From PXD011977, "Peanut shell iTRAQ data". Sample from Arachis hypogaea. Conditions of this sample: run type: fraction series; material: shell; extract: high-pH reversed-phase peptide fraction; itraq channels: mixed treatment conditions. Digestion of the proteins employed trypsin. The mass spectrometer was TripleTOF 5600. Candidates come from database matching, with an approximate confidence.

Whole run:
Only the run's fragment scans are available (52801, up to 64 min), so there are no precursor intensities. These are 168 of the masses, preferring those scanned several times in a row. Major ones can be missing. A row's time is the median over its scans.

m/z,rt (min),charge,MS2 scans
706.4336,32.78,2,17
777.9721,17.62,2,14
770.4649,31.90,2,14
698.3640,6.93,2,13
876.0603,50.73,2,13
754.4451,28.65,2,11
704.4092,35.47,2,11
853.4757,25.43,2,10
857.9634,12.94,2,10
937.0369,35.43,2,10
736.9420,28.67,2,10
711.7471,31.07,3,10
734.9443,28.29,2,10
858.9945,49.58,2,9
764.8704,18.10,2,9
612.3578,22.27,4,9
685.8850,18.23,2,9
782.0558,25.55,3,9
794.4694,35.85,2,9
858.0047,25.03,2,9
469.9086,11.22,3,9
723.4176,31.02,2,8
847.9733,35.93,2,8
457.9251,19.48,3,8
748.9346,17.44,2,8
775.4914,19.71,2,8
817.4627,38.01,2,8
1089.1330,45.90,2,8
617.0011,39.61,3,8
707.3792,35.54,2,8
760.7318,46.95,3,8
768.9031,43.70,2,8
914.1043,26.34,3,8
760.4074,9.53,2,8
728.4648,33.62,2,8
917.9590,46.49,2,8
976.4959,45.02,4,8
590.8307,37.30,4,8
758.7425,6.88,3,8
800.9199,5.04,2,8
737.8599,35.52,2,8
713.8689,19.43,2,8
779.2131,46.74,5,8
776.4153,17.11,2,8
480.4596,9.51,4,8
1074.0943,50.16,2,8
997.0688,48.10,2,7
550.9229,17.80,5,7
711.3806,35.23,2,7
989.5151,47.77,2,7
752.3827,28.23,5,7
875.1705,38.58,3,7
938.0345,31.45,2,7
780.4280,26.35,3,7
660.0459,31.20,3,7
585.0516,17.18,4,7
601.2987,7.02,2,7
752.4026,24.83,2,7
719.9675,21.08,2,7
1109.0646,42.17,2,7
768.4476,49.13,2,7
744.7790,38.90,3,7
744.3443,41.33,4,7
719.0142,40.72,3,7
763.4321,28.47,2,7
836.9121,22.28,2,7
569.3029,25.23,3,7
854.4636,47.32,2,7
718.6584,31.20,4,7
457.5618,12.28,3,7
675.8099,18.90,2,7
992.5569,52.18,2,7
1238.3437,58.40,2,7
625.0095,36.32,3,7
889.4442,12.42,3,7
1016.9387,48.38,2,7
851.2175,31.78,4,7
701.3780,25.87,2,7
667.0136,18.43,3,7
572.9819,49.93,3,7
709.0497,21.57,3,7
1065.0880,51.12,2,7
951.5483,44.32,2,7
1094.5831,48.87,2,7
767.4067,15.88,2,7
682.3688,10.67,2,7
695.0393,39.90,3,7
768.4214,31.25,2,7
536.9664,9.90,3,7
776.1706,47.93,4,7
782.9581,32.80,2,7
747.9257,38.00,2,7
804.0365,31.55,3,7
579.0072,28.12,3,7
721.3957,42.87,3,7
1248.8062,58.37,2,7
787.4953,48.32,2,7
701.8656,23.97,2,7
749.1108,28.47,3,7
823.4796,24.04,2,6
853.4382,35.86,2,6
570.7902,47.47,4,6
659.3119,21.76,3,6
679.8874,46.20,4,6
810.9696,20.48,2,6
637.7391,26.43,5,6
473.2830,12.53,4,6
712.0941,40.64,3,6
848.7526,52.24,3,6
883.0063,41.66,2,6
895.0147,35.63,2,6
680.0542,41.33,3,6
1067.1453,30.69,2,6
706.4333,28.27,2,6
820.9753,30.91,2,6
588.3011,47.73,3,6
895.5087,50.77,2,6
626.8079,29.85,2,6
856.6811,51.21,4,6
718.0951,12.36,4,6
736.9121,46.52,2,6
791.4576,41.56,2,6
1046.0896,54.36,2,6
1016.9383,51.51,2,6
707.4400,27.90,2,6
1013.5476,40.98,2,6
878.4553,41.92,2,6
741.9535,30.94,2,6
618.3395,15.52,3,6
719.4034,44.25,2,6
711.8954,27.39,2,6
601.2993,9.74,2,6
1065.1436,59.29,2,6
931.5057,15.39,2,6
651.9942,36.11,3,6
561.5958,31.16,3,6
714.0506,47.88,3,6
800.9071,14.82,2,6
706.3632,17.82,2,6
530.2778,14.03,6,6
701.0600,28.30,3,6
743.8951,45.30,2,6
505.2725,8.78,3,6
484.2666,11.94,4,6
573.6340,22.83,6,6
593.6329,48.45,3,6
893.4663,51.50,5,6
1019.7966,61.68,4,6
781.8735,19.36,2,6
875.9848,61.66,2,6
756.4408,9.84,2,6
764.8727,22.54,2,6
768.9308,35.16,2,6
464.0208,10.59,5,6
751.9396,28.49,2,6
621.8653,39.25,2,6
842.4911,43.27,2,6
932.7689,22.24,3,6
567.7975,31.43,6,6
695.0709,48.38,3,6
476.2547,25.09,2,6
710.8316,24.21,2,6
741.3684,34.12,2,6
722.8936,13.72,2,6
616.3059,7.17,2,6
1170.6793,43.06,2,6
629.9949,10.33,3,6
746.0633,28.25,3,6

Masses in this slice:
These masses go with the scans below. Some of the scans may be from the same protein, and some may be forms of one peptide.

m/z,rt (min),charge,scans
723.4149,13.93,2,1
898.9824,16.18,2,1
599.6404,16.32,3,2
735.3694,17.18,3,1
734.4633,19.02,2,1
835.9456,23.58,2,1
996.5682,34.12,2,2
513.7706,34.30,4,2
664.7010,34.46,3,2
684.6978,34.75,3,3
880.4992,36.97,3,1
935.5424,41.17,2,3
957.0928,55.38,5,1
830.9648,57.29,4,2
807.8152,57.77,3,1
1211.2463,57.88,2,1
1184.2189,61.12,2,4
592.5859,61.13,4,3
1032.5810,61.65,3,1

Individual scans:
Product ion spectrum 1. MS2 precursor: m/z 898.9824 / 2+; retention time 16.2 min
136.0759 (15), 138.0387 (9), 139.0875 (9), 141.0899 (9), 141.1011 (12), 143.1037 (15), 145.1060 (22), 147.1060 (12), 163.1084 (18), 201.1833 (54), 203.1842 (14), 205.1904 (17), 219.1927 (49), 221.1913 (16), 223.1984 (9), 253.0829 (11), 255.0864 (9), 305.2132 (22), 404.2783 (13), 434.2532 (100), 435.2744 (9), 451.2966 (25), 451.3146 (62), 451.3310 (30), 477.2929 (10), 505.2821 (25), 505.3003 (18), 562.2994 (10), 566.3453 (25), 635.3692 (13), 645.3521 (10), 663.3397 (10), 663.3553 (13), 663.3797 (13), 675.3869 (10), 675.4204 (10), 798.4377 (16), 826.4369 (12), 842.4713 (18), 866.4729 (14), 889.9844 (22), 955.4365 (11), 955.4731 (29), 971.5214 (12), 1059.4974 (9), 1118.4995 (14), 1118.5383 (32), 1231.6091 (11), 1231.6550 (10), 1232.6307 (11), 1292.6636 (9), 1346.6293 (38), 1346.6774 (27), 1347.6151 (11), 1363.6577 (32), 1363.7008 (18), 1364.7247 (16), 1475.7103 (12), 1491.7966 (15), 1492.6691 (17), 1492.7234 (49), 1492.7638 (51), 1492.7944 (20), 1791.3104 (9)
Possible sequences:
1. (itraq8)-EAGTYEYLDK(itraq8), 99%
Protein: glutamate-1-semialdehyde 2,1-aminomutase (Ahy_A03g016588, A0A445E3R9)
Matched peaks:
immonium Y 136.0759
tag ion 305.2132
b1 434.2532
y1 451.3146
a2 477.2929
b2 505.3003
y2 566.3453
a4 635.3692
b4-H2O 645.3521
b4 663.3553
b5 826.4369
precursor-H2O²⁺ 889.9844
b6 955.4731
y5 971.5214
b7 1118.5383
b8 1231.6091
y8 1292.6636
b9 1346.6293
y9-NH3 1346.6774
y9 1363.7008

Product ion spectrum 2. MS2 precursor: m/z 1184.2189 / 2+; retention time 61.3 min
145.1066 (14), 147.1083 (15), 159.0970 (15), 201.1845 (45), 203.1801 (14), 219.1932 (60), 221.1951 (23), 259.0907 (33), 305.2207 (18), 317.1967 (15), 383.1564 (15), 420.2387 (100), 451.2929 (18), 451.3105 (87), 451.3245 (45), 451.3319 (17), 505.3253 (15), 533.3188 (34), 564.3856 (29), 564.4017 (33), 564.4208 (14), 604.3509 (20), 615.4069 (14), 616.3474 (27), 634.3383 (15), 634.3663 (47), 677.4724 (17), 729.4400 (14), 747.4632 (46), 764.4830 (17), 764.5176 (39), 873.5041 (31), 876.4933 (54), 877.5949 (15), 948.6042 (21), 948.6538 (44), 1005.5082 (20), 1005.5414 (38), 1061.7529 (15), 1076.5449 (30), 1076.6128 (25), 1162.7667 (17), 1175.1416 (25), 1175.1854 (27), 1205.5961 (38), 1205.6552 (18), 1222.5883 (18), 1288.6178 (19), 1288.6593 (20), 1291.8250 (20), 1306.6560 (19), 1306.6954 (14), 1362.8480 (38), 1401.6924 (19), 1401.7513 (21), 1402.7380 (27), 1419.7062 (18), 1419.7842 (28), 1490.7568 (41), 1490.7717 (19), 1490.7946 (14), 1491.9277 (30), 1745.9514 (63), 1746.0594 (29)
Possible sequences:
1. (itraq8)-DLTLEEAETIALSILK(itraq8), 99%
Protein: Proteasome alpha-type subunits domain-containing protein (Ahy_B09g099764, A0A444XVQ8)
Matched peaks:
b1 420.2387
y1 451.3245
a2 505.3253
b2 533.3188
y2 564.4017
b3 634.3663
b4-H2O 729.4400
b4 747.4632
y4 764.5176
b5 876.4933
y5 877.5949
y6 948.6538
b6 1005.5414
y8 1162.7667
precursor-H2O²⁺ 1175.1854
b9-H2O 1288.6593
y9 1291.8250
b9 1306.6560
y10 1362.8480
b10-H2O 1401.7513
b11 1490.7946

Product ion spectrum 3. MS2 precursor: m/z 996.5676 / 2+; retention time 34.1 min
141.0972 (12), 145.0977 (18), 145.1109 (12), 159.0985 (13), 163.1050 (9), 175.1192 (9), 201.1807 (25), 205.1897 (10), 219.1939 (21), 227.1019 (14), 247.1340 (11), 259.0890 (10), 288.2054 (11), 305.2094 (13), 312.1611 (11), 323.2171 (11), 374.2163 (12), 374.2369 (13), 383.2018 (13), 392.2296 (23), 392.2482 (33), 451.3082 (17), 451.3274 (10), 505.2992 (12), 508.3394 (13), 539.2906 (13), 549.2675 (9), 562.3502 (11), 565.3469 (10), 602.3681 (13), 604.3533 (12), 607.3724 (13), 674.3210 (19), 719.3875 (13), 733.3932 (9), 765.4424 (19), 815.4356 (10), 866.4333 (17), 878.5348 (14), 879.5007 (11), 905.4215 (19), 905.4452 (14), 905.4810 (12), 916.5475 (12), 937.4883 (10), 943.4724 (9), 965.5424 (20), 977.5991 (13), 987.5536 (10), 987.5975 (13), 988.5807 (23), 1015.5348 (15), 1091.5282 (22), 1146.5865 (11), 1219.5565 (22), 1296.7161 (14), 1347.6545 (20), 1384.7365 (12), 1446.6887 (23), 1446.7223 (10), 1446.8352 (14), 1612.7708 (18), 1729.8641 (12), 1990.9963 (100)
Possible sequences:
1. (itraq8)-SPLYIVAESYGGK(itraq8), 90%
Protein: Carboxypeptidase (Ahy_A03g016980, A0A445E4U9)
Matched peaks:
b1 392.2482
y2 508.3394
b4 765.4424
b5 878.5348
b6 977.5991
precursor-H2O²⁺ 987.5536
y7 1015.5348

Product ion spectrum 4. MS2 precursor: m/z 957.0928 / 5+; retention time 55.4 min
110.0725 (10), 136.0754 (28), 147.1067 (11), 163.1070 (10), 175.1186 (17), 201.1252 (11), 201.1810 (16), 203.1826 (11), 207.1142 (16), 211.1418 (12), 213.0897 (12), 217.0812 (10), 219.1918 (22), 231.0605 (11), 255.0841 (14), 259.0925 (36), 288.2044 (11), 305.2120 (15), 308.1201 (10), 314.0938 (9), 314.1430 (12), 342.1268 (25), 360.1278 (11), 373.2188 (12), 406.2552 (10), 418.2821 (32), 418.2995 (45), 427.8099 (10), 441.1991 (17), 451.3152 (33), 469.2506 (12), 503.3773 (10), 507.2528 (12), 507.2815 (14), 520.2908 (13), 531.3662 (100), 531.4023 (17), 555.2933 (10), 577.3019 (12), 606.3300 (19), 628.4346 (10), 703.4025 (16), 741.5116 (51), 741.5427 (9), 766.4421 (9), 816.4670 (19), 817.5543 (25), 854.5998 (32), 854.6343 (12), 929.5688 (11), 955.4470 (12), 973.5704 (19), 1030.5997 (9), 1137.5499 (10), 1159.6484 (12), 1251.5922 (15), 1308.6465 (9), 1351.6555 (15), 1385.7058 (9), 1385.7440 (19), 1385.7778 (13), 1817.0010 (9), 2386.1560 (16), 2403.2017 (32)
Possible sequences:
1. (itraq8)-LIPILLSNMAYADDDESLVEAEEEGSQPDRDQDLK(itraq8)PR selected as M+1, 65%
2. (itraq8)-LIPILLSN(deam)MAYADDDESLVEAEEEGSQPDRDQDLK(itraq8)PR, 15%
Deamidation and a 13C precursor both add about 1 Da.
Protein: Importin N-terminal domain-containing protein (Ahy_B09g099703, A0A444XUK2), if the peptide is right
Matched peaks for the first candidate:
immonium Y 136.0754
y1 175.1186
tag ion 305.2120
b1 418.2995
a2 503.3773
b3 628.4346
b4 741.5116
y4 817.5543
b5 854.5998
y17²⁺ 1137.5499
y21²⁺ 1351.6555
b14-H2O 1817.0010
y18-NH3 2386.1560
y18 2403.2017

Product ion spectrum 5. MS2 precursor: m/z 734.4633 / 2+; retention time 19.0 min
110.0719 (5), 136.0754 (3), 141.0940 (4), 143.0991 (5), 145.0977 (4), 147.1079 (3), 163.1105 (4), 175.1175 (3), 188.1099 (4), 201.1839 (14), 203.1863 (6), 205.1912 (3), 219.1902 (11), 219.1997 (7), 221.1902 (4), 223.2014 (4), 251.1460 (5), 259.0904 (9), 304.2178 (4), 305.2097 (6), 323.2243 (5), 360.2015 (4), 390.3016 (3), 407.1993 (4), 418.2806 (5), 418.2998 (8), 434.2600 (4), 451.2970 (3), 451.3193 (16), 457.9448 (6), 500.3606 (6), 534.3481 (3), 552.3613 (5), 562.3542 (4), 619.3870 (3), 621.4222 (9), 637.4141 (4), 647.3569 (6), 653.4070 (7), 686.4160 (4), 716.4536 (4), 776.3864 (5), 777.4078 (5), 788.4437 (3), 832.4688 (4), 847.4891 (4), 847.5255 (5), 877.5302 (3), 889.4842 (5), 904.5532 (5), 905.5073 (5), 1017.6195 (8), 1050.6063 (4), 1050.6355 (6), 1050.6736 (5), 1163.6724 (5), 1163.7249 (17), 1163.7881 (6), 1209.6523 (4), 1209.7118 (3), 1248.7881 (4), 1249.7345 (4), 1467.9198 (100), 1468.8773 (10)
Possible sequences:
1. (itraq8)-LGSTAIGLK(itraq8), 95%
Protein: Proteasome alpha-type subunits domain-containing protein (Ahy_B09g099764, A0A444XVQ8)
Matched peaks:
a1 390.3016
b1 418.2998
y1 451.3193
a3 534.3481
b3 562.3542
y3 621.4222
b6 847.5255
b7 904.5532
b8 1017.6195
y8 1050.6355

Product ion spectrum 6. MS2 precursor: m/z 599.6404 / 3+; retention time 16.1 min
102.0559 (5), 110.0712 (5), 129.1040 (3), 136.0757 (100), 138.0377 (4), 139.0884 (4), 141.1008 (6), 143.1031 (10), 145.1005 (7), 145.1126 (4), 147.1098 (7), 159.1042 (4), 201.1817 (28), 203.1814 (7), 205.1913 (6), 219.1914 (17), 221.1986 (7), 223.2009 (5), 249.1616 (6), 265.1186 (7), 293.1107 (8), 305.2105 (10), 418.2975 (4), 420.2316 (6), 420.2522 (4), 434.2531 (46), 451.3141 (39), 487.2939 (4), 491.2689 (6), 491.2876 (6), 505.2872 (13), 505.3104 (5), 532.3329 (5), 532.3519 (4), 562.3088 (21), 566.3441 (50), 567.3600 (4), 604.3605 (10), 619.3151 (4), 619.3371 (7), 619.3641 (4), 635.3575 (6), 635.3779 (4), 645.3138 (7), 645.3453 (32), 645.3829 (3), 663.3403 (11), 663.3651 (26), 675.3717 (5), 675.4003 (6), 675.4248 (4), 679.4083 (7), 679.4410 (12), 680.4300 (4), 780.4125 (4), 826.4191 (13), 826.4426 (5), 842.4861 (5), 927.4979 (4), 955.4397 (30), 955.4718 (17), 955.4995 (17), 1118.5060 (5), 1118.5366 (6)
The same neutral mass as scan 1, at another charge and at about the same time. Shared peaks include scan 1's b1, b2, b4, b5, b6, b7, y1 and y2.
Possible sequences:
1. (itraq8)-EAGTYEYLDK(itraq8), 99%
Protein: glutamate-1-semialdehyde 2,1-aminomutase (Ahy_A03g016588, A0A445E3R9)
Matched peaks:
immonium E 102.0559
immonium Y 136.0757
internal TY 265.1186
internal YE 293.1107
tag ion 305.2105
b1 434.2531
y1 451.3141
b2 505.2872
b3 562.3088
y2 566.3441
b4-H2O 645.3453
b4 663.3651
y3 679.4410
b5 826.4191
y4 842.4861
b6 955.4718
b7 1118.5366

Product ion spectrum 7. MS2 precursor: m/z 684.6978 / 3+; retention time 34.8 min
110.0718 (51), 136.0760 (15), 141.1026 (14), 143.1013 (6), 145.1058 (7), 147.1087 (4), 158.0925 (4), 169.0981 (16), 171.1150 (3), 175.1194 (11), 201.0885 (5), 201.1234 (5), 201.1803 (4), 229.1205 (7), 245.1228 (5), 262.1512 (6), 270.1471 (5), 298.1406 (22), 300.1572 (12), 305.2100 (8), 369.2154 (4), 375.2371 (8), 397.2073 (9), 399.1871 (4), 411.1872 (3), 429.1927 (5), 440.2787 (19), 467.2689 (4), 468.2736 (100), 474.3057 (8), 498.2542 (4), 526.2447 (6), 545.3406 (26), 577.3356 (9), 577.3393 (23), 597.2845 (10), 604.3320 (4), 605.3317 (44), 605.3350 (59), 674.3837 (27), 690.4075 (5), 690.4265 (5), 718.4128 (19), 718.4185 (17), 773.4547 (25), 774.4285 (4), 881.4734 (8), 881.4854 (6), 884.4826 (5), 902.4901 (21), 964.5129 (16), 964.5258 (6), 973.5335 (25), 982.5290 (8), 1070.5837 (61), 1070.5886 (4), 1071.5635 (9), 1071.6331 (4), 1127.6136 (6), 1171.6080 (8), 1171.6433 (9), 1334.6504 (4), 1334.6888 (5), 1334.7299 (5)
Possible sequences:
1. (itraq8)-YHLYTPAEVEAVISR, 99%
Protein: Proteasome alpha-type subunits domain-containing protein (Ahy_B09g099764, A0A444XVQ8)
Matched peaks:
immonium H 110.0718
immonium Y 136.0760
internal PA-CO 141.1026
y1-NH3 158.0925
internal PA 169.0981
y1 175.1194
internal AE 201.0885
internal IS 201.1234
internal EV 229.1205
y2-NH3 245.1228
y2 262.1512
internal TPA 270.1471
internal PAE 298.1406
internal AEV 300.1572
y3 375.2371
internal PAEV 397.2073
internal TPAE 399.1871
a1 440.2787
b1 468.2736
y4 474.3057
y5 545.3406
a2 577.3393
internal PAEVEA 597.2845
b2 605.3350
y6 674.3837
a3 690.4265
b3 718.4185
y7 773.4547
b4 881.4854
y8-H2O 884.4826
y8 902.4901
b5-H2O 964.5258
y9 973.5335
b5 982.5290
y10 1070.5837
y11 1171.6433
y12 1334.6888

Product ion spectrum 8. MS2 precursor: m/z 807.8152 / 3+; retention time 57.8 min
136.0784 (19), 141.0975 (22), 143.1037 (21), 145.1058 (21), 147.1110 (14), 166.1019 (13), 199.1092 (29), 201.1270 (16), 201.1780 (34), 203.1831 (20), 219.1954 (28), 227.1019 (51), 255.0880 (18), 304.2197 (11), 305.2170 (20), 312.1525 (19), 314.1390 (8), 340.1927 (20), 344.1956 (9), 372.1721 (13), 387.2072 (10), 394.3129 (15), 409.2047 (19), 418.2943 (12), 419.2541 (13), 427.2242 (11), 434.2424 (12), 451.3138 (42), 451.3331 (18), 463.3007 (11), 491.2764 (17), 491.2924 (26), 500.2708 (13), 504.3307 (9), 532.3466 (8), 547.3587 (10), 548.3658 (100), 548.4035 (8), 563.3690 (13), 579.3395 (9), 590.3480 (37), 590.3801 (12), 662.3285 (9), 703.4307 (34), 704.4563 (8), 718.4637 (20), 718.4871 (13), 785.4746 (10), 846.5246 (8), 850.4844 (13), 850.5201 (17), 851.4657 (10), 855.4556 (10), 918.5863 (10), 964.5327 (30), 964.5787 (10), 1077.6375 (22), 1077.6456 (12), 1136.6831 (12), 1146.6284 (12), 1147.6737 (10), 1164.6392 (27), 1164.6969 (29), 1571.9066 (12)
Possible sequences:
1. (itraq8)-WVLFNLSPELSLGLPK(itraq8), 99%
Protein: Allene oxide synthase (Ahy_A07g034371, A0A445CBQ5)
Matched peaks:
y1 451.3138
a1 463.3007
b1 491.2924
y2 548.3658
b2 590.3480
b3 703.4307
y4 718.4871
b4 850.5201
y6 918.5863
b5 964.5327
b6 1077.6375
y12 1571.9066

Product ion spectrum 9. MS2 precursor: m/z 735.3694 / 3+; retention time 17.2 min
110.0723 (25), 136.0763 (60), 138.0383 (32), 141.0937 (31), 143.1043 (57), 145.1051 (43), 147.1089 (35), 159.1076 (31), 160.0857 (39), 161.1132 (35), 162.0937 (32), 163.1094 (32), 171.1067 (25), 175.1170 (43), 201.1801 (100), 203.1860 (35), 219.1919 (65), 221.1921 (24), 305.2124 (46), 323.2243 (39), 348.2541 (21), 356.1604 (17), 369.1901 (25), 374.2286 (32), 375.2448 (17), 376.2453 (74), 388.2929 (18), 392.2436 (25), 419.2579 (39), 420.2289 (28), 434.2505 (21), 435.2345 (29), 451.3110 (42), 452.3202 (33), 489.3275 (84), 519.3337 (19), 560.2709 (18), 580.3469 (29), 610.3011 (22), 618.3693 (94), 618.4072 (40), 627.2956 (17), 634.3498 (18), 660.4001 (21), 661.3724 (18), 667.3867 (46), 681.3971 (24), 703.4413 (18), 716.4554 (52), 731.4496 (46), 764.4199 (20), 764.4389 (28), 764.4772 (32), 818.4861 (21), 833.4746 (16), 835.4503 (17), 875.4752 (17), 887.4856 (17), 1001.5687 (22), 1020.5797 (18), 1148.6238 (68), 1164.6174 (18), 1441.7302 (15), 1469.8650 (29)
Possible sequences:
1. (itraq8)-AIEISSNEYEPSEK(itraq8), 99%
Protein: Extra-large guanine nucleotide-binding protein (Ahy_B05g075562, A0A444Z1I1)
Matched peaks:
immonium Y 136.0763
a1 348.2541
b1 376.2453
y1 451.3110
b2 489.3275
y2 580.3469
y13³⁺ 610.3011
b3 618.3693
y3 667.3867
b4 731.4496
y4 764.4389
b5 818.4861
y5-H2O 875.4752

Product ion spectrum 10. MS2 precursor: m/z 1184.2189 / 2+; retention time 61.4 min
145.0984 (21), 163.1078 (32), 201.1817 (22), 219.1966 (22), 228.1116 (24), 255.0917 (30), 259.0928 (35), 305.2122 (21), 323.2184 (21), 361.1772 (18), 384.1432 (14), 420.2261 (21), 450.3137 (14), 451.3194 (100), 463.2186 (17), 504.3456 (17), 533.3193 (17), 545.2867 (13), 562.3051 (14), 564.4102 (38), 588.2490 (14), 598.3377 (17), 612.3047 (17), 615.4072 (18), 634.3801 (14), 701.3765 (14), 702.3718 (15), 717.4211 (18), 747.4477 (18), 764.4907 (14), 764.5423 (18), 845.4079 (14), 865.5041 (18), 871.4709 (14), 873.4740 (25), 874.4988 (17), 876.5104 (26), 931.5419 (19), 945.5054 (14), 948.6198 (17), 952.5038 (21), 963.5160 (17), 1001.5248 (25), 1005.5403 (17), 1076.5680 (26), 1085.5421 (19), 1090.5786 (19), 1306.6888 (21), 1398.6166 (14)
The same precursor as scan 2 and at about the same time. The peaks in common include scan 2's b2, b3, b4, b5, b6, y1 and y2.
Possible sequences:
1. (itraq8)-DLTLEEAETIALSILK(itraq8), 99%
Protein: Proteasome alpha-type subunits domain-containing protein (Ahy_B09g099764, A0A444XVQ8)
Matched peaks:
tag ion 305.2122
y1 451.3194
b2 533.3193
y2 564.4102
b3 634.3801
b4 747.4477
b5 876.5104
b6 1005.5403
b7 1076.5680
b9 1306.6888

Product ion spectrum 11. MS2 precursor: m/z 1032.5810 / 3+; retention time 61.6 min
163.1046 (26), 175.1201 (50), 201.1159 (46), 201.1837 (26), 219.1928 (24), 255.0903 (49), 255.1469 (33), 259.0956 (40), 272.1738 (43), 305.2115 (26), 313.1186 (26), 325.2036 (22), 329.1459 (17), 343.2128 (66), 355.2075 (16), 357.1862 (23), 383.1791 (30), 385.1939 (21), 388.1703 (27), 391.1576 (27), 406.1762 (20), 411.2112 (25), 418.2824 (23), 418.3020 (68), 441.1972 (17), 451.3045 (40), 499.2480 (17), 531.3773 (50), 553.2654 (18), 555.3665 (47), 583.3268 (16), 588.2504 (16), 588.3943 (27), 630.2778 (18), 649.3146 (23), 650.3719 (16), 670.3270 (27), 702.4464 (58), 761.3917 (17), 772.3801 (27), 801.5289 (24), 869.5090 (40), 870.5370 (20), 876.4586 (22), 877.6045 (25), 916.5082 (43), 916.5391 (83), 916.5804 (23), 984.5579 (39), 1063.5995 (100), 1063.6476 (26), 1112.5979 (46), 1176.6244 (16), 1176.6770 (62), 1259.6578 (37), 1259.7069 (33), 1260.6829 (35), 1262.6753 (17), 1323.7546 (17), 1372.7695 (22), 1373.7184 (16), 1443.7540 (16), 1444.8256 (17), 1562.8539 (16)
Possible sequences:
1. (itraq8)-IIGNVDFIFGNSAAIFQDSQVLVAPR, 99%
Protein: pectinesterase (Ahy_A03g012114, A0A445DSJ9)
Matched peaks:
y1 175.1201
y2-NH3 255.1469
y2 272.1738
tag ion 305.2115
internal NVD 329.1459
y3 343.2128
b1 418.3020
b2 531.3773
y5 555.3665
b3 588.3943
b4 702.4464
b5 801.5289
y8 869.5090
b6 916.5391
y9 984.5579
b7 1063.5995
y10 1112.5979
b8 1176.6770
y11 1259.6578
b9 1323.7546
y12 1372.7695

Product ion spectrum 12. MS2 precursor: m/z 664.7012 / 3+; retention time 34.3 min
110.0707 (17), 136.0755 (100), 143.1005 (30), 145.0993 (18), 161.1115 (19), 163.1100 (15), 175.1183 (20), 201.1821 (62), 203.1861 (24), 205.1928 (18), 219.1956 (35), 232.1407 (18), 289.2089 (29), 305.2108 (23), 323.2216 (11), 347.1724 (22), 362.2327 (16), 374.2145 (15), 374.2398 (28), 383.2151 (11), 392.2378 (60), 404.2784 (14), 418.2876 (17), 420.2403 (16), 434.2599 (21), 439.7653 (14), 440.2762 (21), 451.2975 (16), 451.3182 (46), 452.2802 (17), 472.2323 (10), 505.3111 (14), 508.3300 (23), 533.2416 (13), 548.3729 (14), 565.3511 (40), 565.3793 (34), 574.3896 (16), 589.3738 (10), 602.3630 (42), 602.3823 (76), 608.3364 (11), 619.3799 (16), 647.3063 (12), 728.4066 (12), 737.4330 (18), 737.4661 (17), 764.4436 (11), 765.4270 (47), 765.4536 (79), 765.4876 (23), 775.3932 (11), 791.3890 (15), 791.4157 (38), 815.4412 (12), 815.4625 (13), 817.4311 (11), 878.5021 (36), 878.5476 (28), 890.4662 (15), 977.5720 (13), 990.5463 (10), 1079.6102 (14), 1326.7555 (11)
Same neutral mass as scan 3, in a different charge state and at about the same time. Shared peaks include scan 3's b1, b4 and y2.
Possible sequences:
1. (itraq8)-SPLYIVAESYGGK(itraq8), 99%
Protein: Carboxypeptidase (Ahy_A03g016980, A0A445E4U9)
Matched peaks:
immonium Y 136.0755
tag ion 305.2108
b1 392.2378
y1 451.3182
y2 508.3300
y3 565.3511
a3 574.3896
b3 602.3823
b4 765.4536
y5 815.4625

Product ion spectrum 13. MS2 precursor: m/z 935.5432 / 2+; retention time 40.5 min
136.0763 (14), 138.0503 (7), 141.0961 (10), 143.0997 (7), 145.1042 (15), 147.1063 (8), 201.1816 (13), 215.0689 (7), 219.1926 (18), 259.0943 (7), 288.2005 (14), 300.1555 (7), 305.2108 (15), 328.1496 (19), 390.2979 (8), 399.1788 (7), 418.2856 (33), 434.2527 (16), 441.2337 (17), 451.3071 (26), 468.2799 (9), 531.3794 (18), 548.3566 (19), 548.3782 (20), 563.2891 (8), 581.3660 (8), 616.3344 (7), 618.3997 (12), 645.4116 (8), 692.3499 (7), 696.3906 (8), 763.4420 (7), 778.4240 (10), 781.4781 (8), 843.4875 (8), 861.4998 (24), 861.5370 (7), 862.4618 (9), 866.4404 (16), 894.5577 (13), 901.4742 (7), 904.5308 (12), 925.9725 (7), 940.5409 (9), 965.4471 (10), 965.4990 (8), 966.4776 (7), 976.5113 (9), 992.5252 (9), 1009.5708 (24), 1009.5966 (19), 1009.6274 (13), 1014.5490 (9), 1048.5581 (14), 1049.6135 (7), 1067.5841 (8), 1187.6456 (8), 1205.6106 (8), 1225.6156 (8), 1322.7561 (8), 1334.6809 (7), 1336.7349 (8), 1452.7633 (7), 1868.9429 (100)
Possible sequences:
1. (itraq8)-ILSYLDPSEPK(itraq8), 99%
Protein: Allene oxide synthase (Ahy_A07g034371, A0A445CBQ5)
Matched peaks:
immonium Y 136.0763
tag ion 305.2108
a1 390.2979
b2 531.3794
y2 548.3782
b4 781.4781
y5-H2O 843.4875
y5 861.4998
b5 894.5577
y6 976.5113
b6 1009.5966
y10 1452.7633

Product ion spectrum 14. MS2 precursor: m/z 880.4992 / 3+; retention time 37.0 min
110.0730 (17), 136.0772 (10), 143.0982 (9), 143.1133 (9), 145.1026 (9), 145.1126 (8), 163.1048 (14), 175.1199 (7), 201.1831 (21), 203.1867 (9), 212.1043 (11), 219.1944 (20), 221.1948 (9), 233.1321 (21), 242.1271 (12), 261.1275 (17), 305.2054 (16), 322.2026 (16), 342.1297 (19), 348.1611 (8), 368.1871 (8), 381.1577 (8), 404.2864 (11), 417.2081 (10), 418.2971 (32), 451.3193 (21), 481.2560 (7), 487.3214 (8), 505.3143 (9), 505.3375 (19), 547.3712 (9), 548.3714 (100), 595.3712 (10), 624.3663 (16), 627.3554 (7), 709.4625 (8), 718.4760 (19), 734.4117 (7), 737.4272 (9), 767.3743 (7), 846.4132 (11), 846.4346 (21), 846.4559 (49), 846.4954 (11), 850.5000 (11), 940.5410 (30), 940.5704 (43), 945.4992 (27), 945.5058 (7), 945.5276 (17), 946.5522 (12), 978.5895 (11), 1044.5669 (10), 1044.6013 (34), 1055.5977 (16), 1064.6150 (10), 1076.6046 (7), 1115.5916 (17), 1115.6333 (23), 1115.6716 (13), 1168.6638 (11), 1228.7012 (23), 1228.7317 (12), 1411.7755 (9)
Possible sequences:
1. (itraq8)-ISPEDVVALPYSSGTTGLPK(itraq8), 99%
Protein: Protein kinase domain-containing protein (Ahy_B04g068938, A0A444ZBC2)
Matched peaks:
immonium Y 136.0772
internal PED 342.1297
b1 418.2971
y1 451.3193
b2-H2O 487.3214
b2 505.3375
y2 548.3714
y4 718.4760
b5 846.4559
b6 945.5276
b7 1044.6013
y8 1064.6150
b8 1115.6333
b9 1228.7012
y11 1411.7755

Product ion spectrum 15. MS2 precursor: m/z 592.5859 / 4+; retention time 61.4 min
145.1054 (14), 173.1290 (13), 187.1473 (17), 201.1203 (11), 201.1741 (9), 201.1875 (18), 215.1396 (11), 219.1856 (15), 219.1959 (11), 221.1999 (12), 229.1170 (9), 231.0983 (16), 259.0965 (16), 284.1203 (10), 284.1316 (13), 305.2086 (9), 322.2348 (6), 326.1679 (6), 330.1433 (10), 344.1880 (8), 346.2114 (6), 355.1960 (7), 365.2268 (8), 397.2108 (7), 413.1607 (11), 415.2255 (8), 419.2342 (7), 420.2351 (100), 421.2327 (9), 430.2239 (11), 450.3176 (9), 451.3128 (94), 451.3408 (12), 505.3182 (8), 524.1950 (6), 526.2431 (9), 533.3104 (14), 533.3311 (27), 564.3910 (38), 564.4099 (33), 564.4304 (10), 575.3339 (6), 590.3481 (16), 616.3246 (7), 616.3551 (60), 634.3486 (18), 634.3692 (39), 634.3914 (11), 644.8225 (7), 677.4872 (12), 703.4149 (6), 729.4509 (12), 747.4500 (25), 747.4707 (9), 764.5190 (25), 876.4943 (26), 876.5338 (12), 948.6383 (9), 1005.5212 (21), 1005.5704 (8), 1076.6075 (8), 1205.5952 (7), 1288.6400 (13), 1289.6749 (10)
Same neutral mass as scan 2, in a different charge state and at about the same time. The peaks in common include scan 2's b3, b4, b5, b6, y1, y2, y4 and y6.
Possible sequences:
1. (itraq8)-DLTLEEAETIALSILK(itraq8), 99%
Protein: Proteasome alpha-type subunits domain-containing protein (Ahy_B09g099764, A0A444XVQ8)
Matched peaks:
internal LT 215.1396
internal ET 231.0983
b1 420.2351
y1 451.3128
b2 533.3311
y2 564.4099
b3-H2O 616.3551
b3 634.3692
y3 677.4872
b4-H2O 729.4509
b4 747.4500
y4 764.5190
b5 876.4943
y6 948.6383
b6 1005.5212
b9-H2O 1288.6400

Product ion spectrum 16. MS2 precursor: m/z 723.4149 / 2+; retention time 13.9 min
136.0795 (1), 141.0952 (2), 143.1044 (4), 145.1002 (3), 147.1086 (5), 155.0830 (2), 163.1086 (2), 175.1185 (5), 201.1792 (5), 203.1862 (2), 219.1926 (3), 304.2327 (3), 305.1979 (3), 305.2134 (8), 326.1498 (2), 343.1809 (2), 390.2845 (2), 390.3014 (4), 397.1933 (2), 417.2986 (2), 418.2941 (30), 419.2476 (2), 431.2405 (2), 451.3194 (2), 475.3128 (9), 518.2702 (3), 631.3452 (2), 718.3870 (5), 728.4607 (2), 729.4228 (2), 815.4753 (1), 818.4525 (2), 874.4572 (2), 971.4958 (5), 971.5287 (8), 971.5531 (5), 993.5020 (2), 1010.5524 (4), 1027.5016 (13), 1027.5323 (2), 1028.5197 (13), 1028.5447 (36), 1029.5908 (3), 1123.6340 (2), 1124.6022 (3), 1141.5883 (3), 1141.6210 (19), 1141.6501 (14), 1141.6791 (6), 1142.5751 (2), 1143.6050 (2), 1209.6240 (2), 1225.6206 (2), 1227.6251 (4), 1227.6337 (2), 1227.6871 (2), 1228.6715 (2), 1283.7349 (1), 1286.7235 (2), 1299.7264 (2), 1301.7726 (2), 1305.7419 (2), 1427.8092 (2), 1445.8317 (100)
Possible sequences:
1. (itraq8)-IGPGVSISANAR, 99%
Protein: Uncharacterized protein (Ahy_A05g022374, A0A445D0L3)
Matched peaks:
y1 175.1185
tag ion 305.2134
a1 390.3014
b1 418.2941
y4 431.2405
b2 475.3128
y5 518.2702
y6 631.3452
y7 718.3870
b5 728.4607
y9 874.4572
y10 971.5287
y11-H2O 1010.5524
y11 1028.5447
precursor 1445.8317

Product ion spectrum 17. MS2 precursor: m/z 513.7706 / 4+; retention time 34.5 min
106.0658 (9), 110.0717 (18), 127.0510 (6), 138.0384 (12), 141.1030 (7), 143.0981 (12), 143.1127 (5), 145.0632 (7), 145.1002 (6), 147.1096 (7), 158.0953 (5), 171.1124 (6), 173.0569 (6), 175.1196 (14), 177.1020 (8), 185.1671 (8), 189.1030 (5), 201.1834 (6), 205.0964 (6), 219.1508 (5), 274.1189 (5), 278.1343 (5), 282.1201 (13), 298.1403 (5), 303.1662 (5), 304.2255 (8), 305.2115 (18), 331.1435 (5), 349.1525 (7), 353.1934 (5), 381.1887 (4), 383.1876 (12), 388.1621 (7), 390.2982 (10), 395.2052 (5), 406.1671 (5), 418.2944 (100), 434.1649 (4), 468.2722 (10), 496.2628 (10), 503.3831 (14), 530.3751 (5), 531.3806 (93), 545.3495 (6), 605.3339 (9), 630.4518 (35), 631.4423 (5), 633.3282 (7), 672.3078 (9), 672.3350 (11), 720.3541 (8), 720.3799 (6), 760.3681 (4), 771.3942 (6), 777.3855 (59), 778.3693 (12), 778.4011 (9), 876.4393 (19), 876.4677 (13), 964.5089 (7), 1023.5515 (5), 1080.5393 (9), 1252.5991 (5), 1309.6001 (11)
Same neutral mass as scan 7, at another charge and at about the same time. The peaks in common include that scan's b1, b2, y1 and y5.
Possible sequences:
1. (itraq8)-YHLYTPAEVEAVISR, 90%
Protein: Proteasome alpha-type subunits domain-containing protein (Ahy_B09g099764, A0A444XVQ8)
Matched peaks:
immonium H 110.0717
y1-NH3 158.0953
y1 175.1196
b2²⁺ 303.1662
tag ion 305.2115
b1 468.2722
y5 545.3495
b2 605.3339
b5-H2O 964.5089

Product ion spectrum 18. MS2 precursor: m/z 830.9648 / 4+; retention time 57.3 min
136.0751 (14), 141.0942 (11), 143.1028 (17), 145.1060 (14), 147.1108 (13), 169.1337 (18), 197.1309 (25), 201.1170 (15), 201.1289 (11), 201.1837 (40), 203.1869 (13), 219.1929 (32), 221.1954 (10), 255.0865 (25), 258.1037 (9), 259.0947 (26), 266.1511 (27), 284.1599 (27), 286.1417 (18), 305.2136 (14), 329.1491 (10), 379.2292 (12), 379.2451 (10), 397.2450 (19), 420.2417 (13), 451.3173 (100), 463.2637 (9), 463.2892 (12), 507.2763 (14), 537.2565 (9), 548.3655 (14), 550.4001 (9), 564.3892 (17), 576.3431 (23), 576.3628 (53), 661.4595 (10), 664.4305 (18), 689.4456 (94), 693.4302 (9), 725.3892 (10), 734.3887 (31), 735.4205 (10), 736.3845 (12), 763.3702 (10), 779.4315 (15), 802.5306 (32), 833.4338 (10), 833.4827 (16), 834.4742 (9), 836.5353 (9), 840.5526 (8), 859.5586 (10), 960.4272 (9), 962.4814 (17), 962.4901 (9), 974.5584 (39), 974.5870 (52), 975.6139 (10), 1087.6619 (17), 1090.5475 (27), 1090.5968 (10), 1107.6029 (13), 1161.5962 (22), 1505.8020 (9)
Possible sequences:
1. (itraq8)-TGLIIGDLSSGAESIPVSLVNDVDNVK(itraq8), 90%
Protein: Histone-lysine N-methyltransferase (Ahy_A10g047058, A0A445B1D4)
Matched peaks:
internal PVS-H2O 266.1511
internal PVS 284.1599
internal IGD 286.1417
tag ion 305.2136
internal SIPV 397.2450
y1 451.3173
b2 463.2892
a3 548.3655
b3 576.3628
a4 661.4595
y3 664.4305
b4 689.4456
b5 802.5306
b6 859.5586
b7 974.5870
b8 1087.6619
y7-NH3 1090.5475
y7 1107.6029

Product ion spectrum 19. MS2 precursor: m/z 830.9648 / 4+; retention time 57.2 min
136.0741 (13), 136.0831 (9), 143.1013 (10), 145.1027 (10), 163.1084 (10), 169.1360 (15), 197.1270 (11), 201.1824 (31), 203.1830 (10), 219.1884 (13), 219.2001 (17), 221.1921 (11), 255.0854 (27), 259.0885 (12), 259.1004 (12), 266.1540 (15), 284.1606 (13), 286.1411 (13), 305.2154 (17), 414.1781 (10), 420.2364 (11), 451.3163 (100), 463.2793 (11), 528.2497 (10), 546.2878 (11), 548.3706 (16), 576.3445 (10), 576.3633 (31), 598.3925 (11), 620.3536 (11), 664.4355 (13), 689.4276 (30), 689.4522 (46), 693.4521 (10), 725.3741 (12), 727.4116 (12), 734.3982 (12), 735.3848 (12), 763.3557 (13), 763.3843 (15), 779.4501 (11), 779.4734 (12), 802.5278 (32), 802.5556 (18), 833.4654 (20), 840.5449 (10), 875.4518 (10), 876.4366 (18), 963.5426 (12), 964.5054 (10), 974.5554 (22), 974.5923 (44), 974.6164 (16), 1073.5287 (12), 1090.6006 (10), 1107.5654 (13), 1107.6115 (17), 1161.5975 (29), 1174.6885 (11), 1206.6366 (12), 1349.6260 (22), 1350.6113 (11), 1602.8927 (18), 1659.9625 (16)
The same precursor as scan 18 and at about the same time. Recurring here: scan 18's b2, b3, b4, b5, b7, y1, y3 and y7.
Possible sequences:
1. (itraq8)-TGLIIGDLSSGAESIPVSLVNDVDNVK(itraq8), 90%
Protein: Histone-lysine N-methyltransferase (Ahy_A10g047058, A0A445B1D4)
Matched peaks:
internal PVS 284.1606
internal IGD 286.1411
y1 451.3163
b2 463.2793
a3 548.3706
b3 576.3633
y3 664.4355
b4 689.4522
y4 779.4501
b5 802.5278
b7 974.5923
y7 1107.6115
b9 1174.6885
y12 1602.8927

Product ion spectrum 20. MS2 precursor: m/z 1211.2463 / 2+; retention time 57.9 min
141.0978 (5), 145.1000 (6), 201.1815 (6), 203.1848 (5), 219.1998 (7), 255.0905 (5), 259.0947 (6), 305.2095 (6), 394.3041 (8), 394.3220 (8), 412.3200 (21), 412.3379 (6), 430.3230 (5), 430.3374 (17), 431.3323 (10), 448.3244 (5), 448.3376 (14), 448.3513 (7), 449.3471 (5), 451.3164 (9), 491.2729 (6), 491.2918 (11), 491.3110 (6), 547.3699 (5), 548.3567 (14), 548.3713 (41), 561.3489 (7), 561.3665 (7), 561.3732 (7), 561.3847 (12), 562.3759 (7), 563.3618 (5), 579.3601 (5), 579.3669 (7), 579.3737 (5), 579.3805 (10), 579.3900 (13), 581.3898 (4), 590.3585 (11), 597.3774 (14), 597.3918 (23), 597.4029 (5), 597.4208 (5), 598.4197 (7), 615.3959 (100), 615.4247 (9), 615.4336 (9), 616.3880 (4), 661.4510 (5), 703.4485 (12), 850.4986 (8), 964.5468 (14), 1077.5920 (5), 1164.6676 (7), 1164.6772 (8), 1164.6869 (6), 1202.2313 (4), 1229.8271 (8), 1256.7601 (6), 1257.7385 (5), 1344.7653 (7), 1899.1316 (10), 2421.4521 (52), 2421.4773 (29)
Same neutral mass as scan 8, in a different charge state and at about the same time. The peaks in common include that scan's b1, b2, b5, y1 and y2.
Possible sequences:
1. (itraq8)-WVLFNLSPELSLGLPK(itraq8), 99%
Protein: Allene oxide synthase (Ahy_A07g034371, A0A445CBQ5)
Matched peaks:
tag ion 305.2095
y1 451.3164
b1 491.2918
y2 548.3713
a2 562.3759
b2 590.3585
y3 661.4510
b3 703.4485
b4 850.4986
b5 964.5468
b7 1164.6676
precursor-H2O²⁺ 1202.2313

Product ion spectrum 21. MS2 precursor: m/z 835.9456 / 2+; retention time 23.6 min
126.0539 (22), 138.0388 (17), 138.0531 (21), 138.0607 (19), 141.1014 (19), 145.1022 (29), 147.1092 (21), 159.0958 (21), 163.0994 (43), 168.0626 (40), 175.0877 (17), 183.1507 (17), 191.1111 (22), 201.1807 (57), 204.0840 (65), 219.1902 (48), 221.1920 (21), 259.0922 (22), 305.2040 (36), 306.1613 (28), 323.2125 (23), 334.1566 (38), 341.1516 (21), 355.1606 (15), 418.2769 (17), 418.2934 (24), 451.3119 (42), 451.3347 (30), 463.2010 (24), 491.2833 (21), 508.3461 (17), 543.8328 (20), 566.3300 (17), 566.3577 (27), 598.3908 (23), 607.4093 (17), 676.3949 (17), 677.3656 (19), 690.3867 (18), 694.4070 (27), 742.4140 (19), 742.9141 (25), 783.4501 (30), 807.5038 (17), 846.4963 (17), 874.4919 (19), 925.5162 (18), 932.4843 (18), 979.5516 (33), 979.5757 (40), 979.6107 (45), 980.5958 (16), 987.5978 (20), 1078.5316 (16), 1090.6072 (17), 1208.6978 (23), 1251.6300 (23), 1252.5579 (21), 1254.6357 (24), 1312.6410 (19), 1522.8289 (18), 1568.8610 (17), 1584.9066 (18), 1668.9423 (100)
Possible sequences:
1. FWETQPVGQFK(itraq8), 70%
Protein: Glycylpeptide N-tetradecanoyltransferase (Ahy_A09g046049, A0A445BNR8), if the peptide is right
Matched peaks:
a2 306.1613
b2 334.1566
y1 451.3119
b3 463.2010
y2 598.3908
y6 979.5757
y7-NH3 1090.6072
y8 1208.6978

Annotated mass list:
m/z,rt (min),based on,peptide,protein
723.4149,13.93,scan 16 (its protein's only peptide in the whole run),(itraq8)-IGPGVSISANAR,Uncharacterized protein (A0A445D0L3) (rests on one peptide)
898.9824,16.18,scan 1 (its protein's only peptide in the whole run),(itraq8)-EAGTYEYLDK(itraq8),"glutamate-1-semialdehyde 2,1-aminomutase (A0A445E3R9) (rests on one peptide)"
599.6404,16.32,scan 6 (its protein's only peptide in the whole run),(itraq8)-EAGTYEYLDK(itraq8),"glutamate-1-semialdehyde 2,1-aminomutase (A0A445E3R9) (rests on one peptide)"
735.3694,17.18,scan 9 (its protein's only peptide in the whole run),(itraq8)-AIEISSNEYEPSEK(itraq8),Extra-large guanine nucleotide-binding protein (A0A444Z1I1) (rests on one peptide)
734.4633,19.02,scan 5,(itraq8)-LGSTAIGLK(itraq8),Proteasome alpha-type subunits domain-containing protein (A0A444XVQ8)
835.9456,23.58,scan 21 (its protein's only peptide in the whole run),FWETQPVGQFK(itraq8) (uncertain),"Glycylpeptide N-tetradecanoyltransferase (A0A445BNR8), if the peptide is right (rests on one peptide)"
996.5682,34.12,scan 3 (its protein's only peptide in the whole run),(itraq8)-SPLYIVAESYGGK(itraq8),Carboxypeptidase (A0A445E4U9) (rests on one peptide)
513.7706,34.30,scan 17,(itraq8)-YHLYTPAEVEAVISR,Proteasome alpha-type subunits domain-containing protein (A0A444XVQ8)
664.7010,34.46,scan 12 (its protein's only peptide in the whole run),(itraq8)-SPLYIVAESYGGK(itraq8),Carboxypeptidase (A0A445E4U9) (rests on one peptide)
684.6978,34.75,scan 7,(itraq8)-YHLYTPAEVEAVISR,Proteasome alpha-type subunits domain-containing protein (A0A444XVQ8)
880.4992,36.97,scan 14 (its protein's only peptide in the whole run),(itraq8)-ISPEDVVALPYSSGTTGLPK(itraq8),Protein kinase domain-containing protein (A0A444ZBC2) (rests on one peptide)
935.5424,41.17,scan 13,(itraq8)-ILSYLDPSEPK(itraq8),Allene oxide synthase (A0A445CBQ5)
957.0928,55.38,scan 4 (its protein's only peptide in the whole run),(itraq8)-LIPILLSNMAYADDDESLVEAEEEGSQPDRDQDLK(itraq8)PR selected as M+1 (uncertain),"Importin N-terminal domain-containing protein (A0A444XUK2), if the peptide is right (rests on one peptide)"
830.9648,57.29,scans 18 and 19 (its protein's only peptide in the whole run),(itraq8)-TGLIIGDLSSGAESIPVSLVNDVDNVK(itraq8),Histone-lysine N-methyltransferase (A0A445B1D4) (rests on one peptide)
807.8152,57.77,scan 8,(itraq8)-WVLFNLSPELSLGLPK(itraq8),Allene oxide synthase (A0A445CBQ5)
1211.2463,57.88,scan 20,(itraq8)-WVLFNLSPELSLGLPK(itraq8),Allene oxide synthase (A0A445CBQ5)
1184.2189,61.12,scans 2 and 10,(itraq8)-DLTLEEAETIALSILK(itraq8),Proteasome alpha-type subunits domain-containing protein (A0A444XVQ8)
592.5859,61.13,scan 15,(itraq8)-DLTLEEAETIALSILK(itraq8),Proteasome alpha-type subunits domain-containing protein (A0A444XVQ8)
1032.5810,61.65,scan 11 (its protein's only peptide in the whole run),(itraq8)-IIGNVDFIFGNSAAIFQDSQVLVAPR,pectinesterase (A0A445DSJ9) (rests on one peptide)

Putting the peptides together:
- Scans 2, 5, 7, 10, 15 and 17: 3 peptides of Proteasome alpha-type subunits domain-containing protein (Ahy_B09g099764, A0A444XVQ8). These scans cover residues 83-91, 304-319 and 340-354 of its 355 residues.
- Scans 8, 13 and 20: 2 peptides of Allene oxide synthase (Ahy_A07g034371, A0A445CBQ5). These scans cover residues 145-155 and 237-252 of its 510 residues.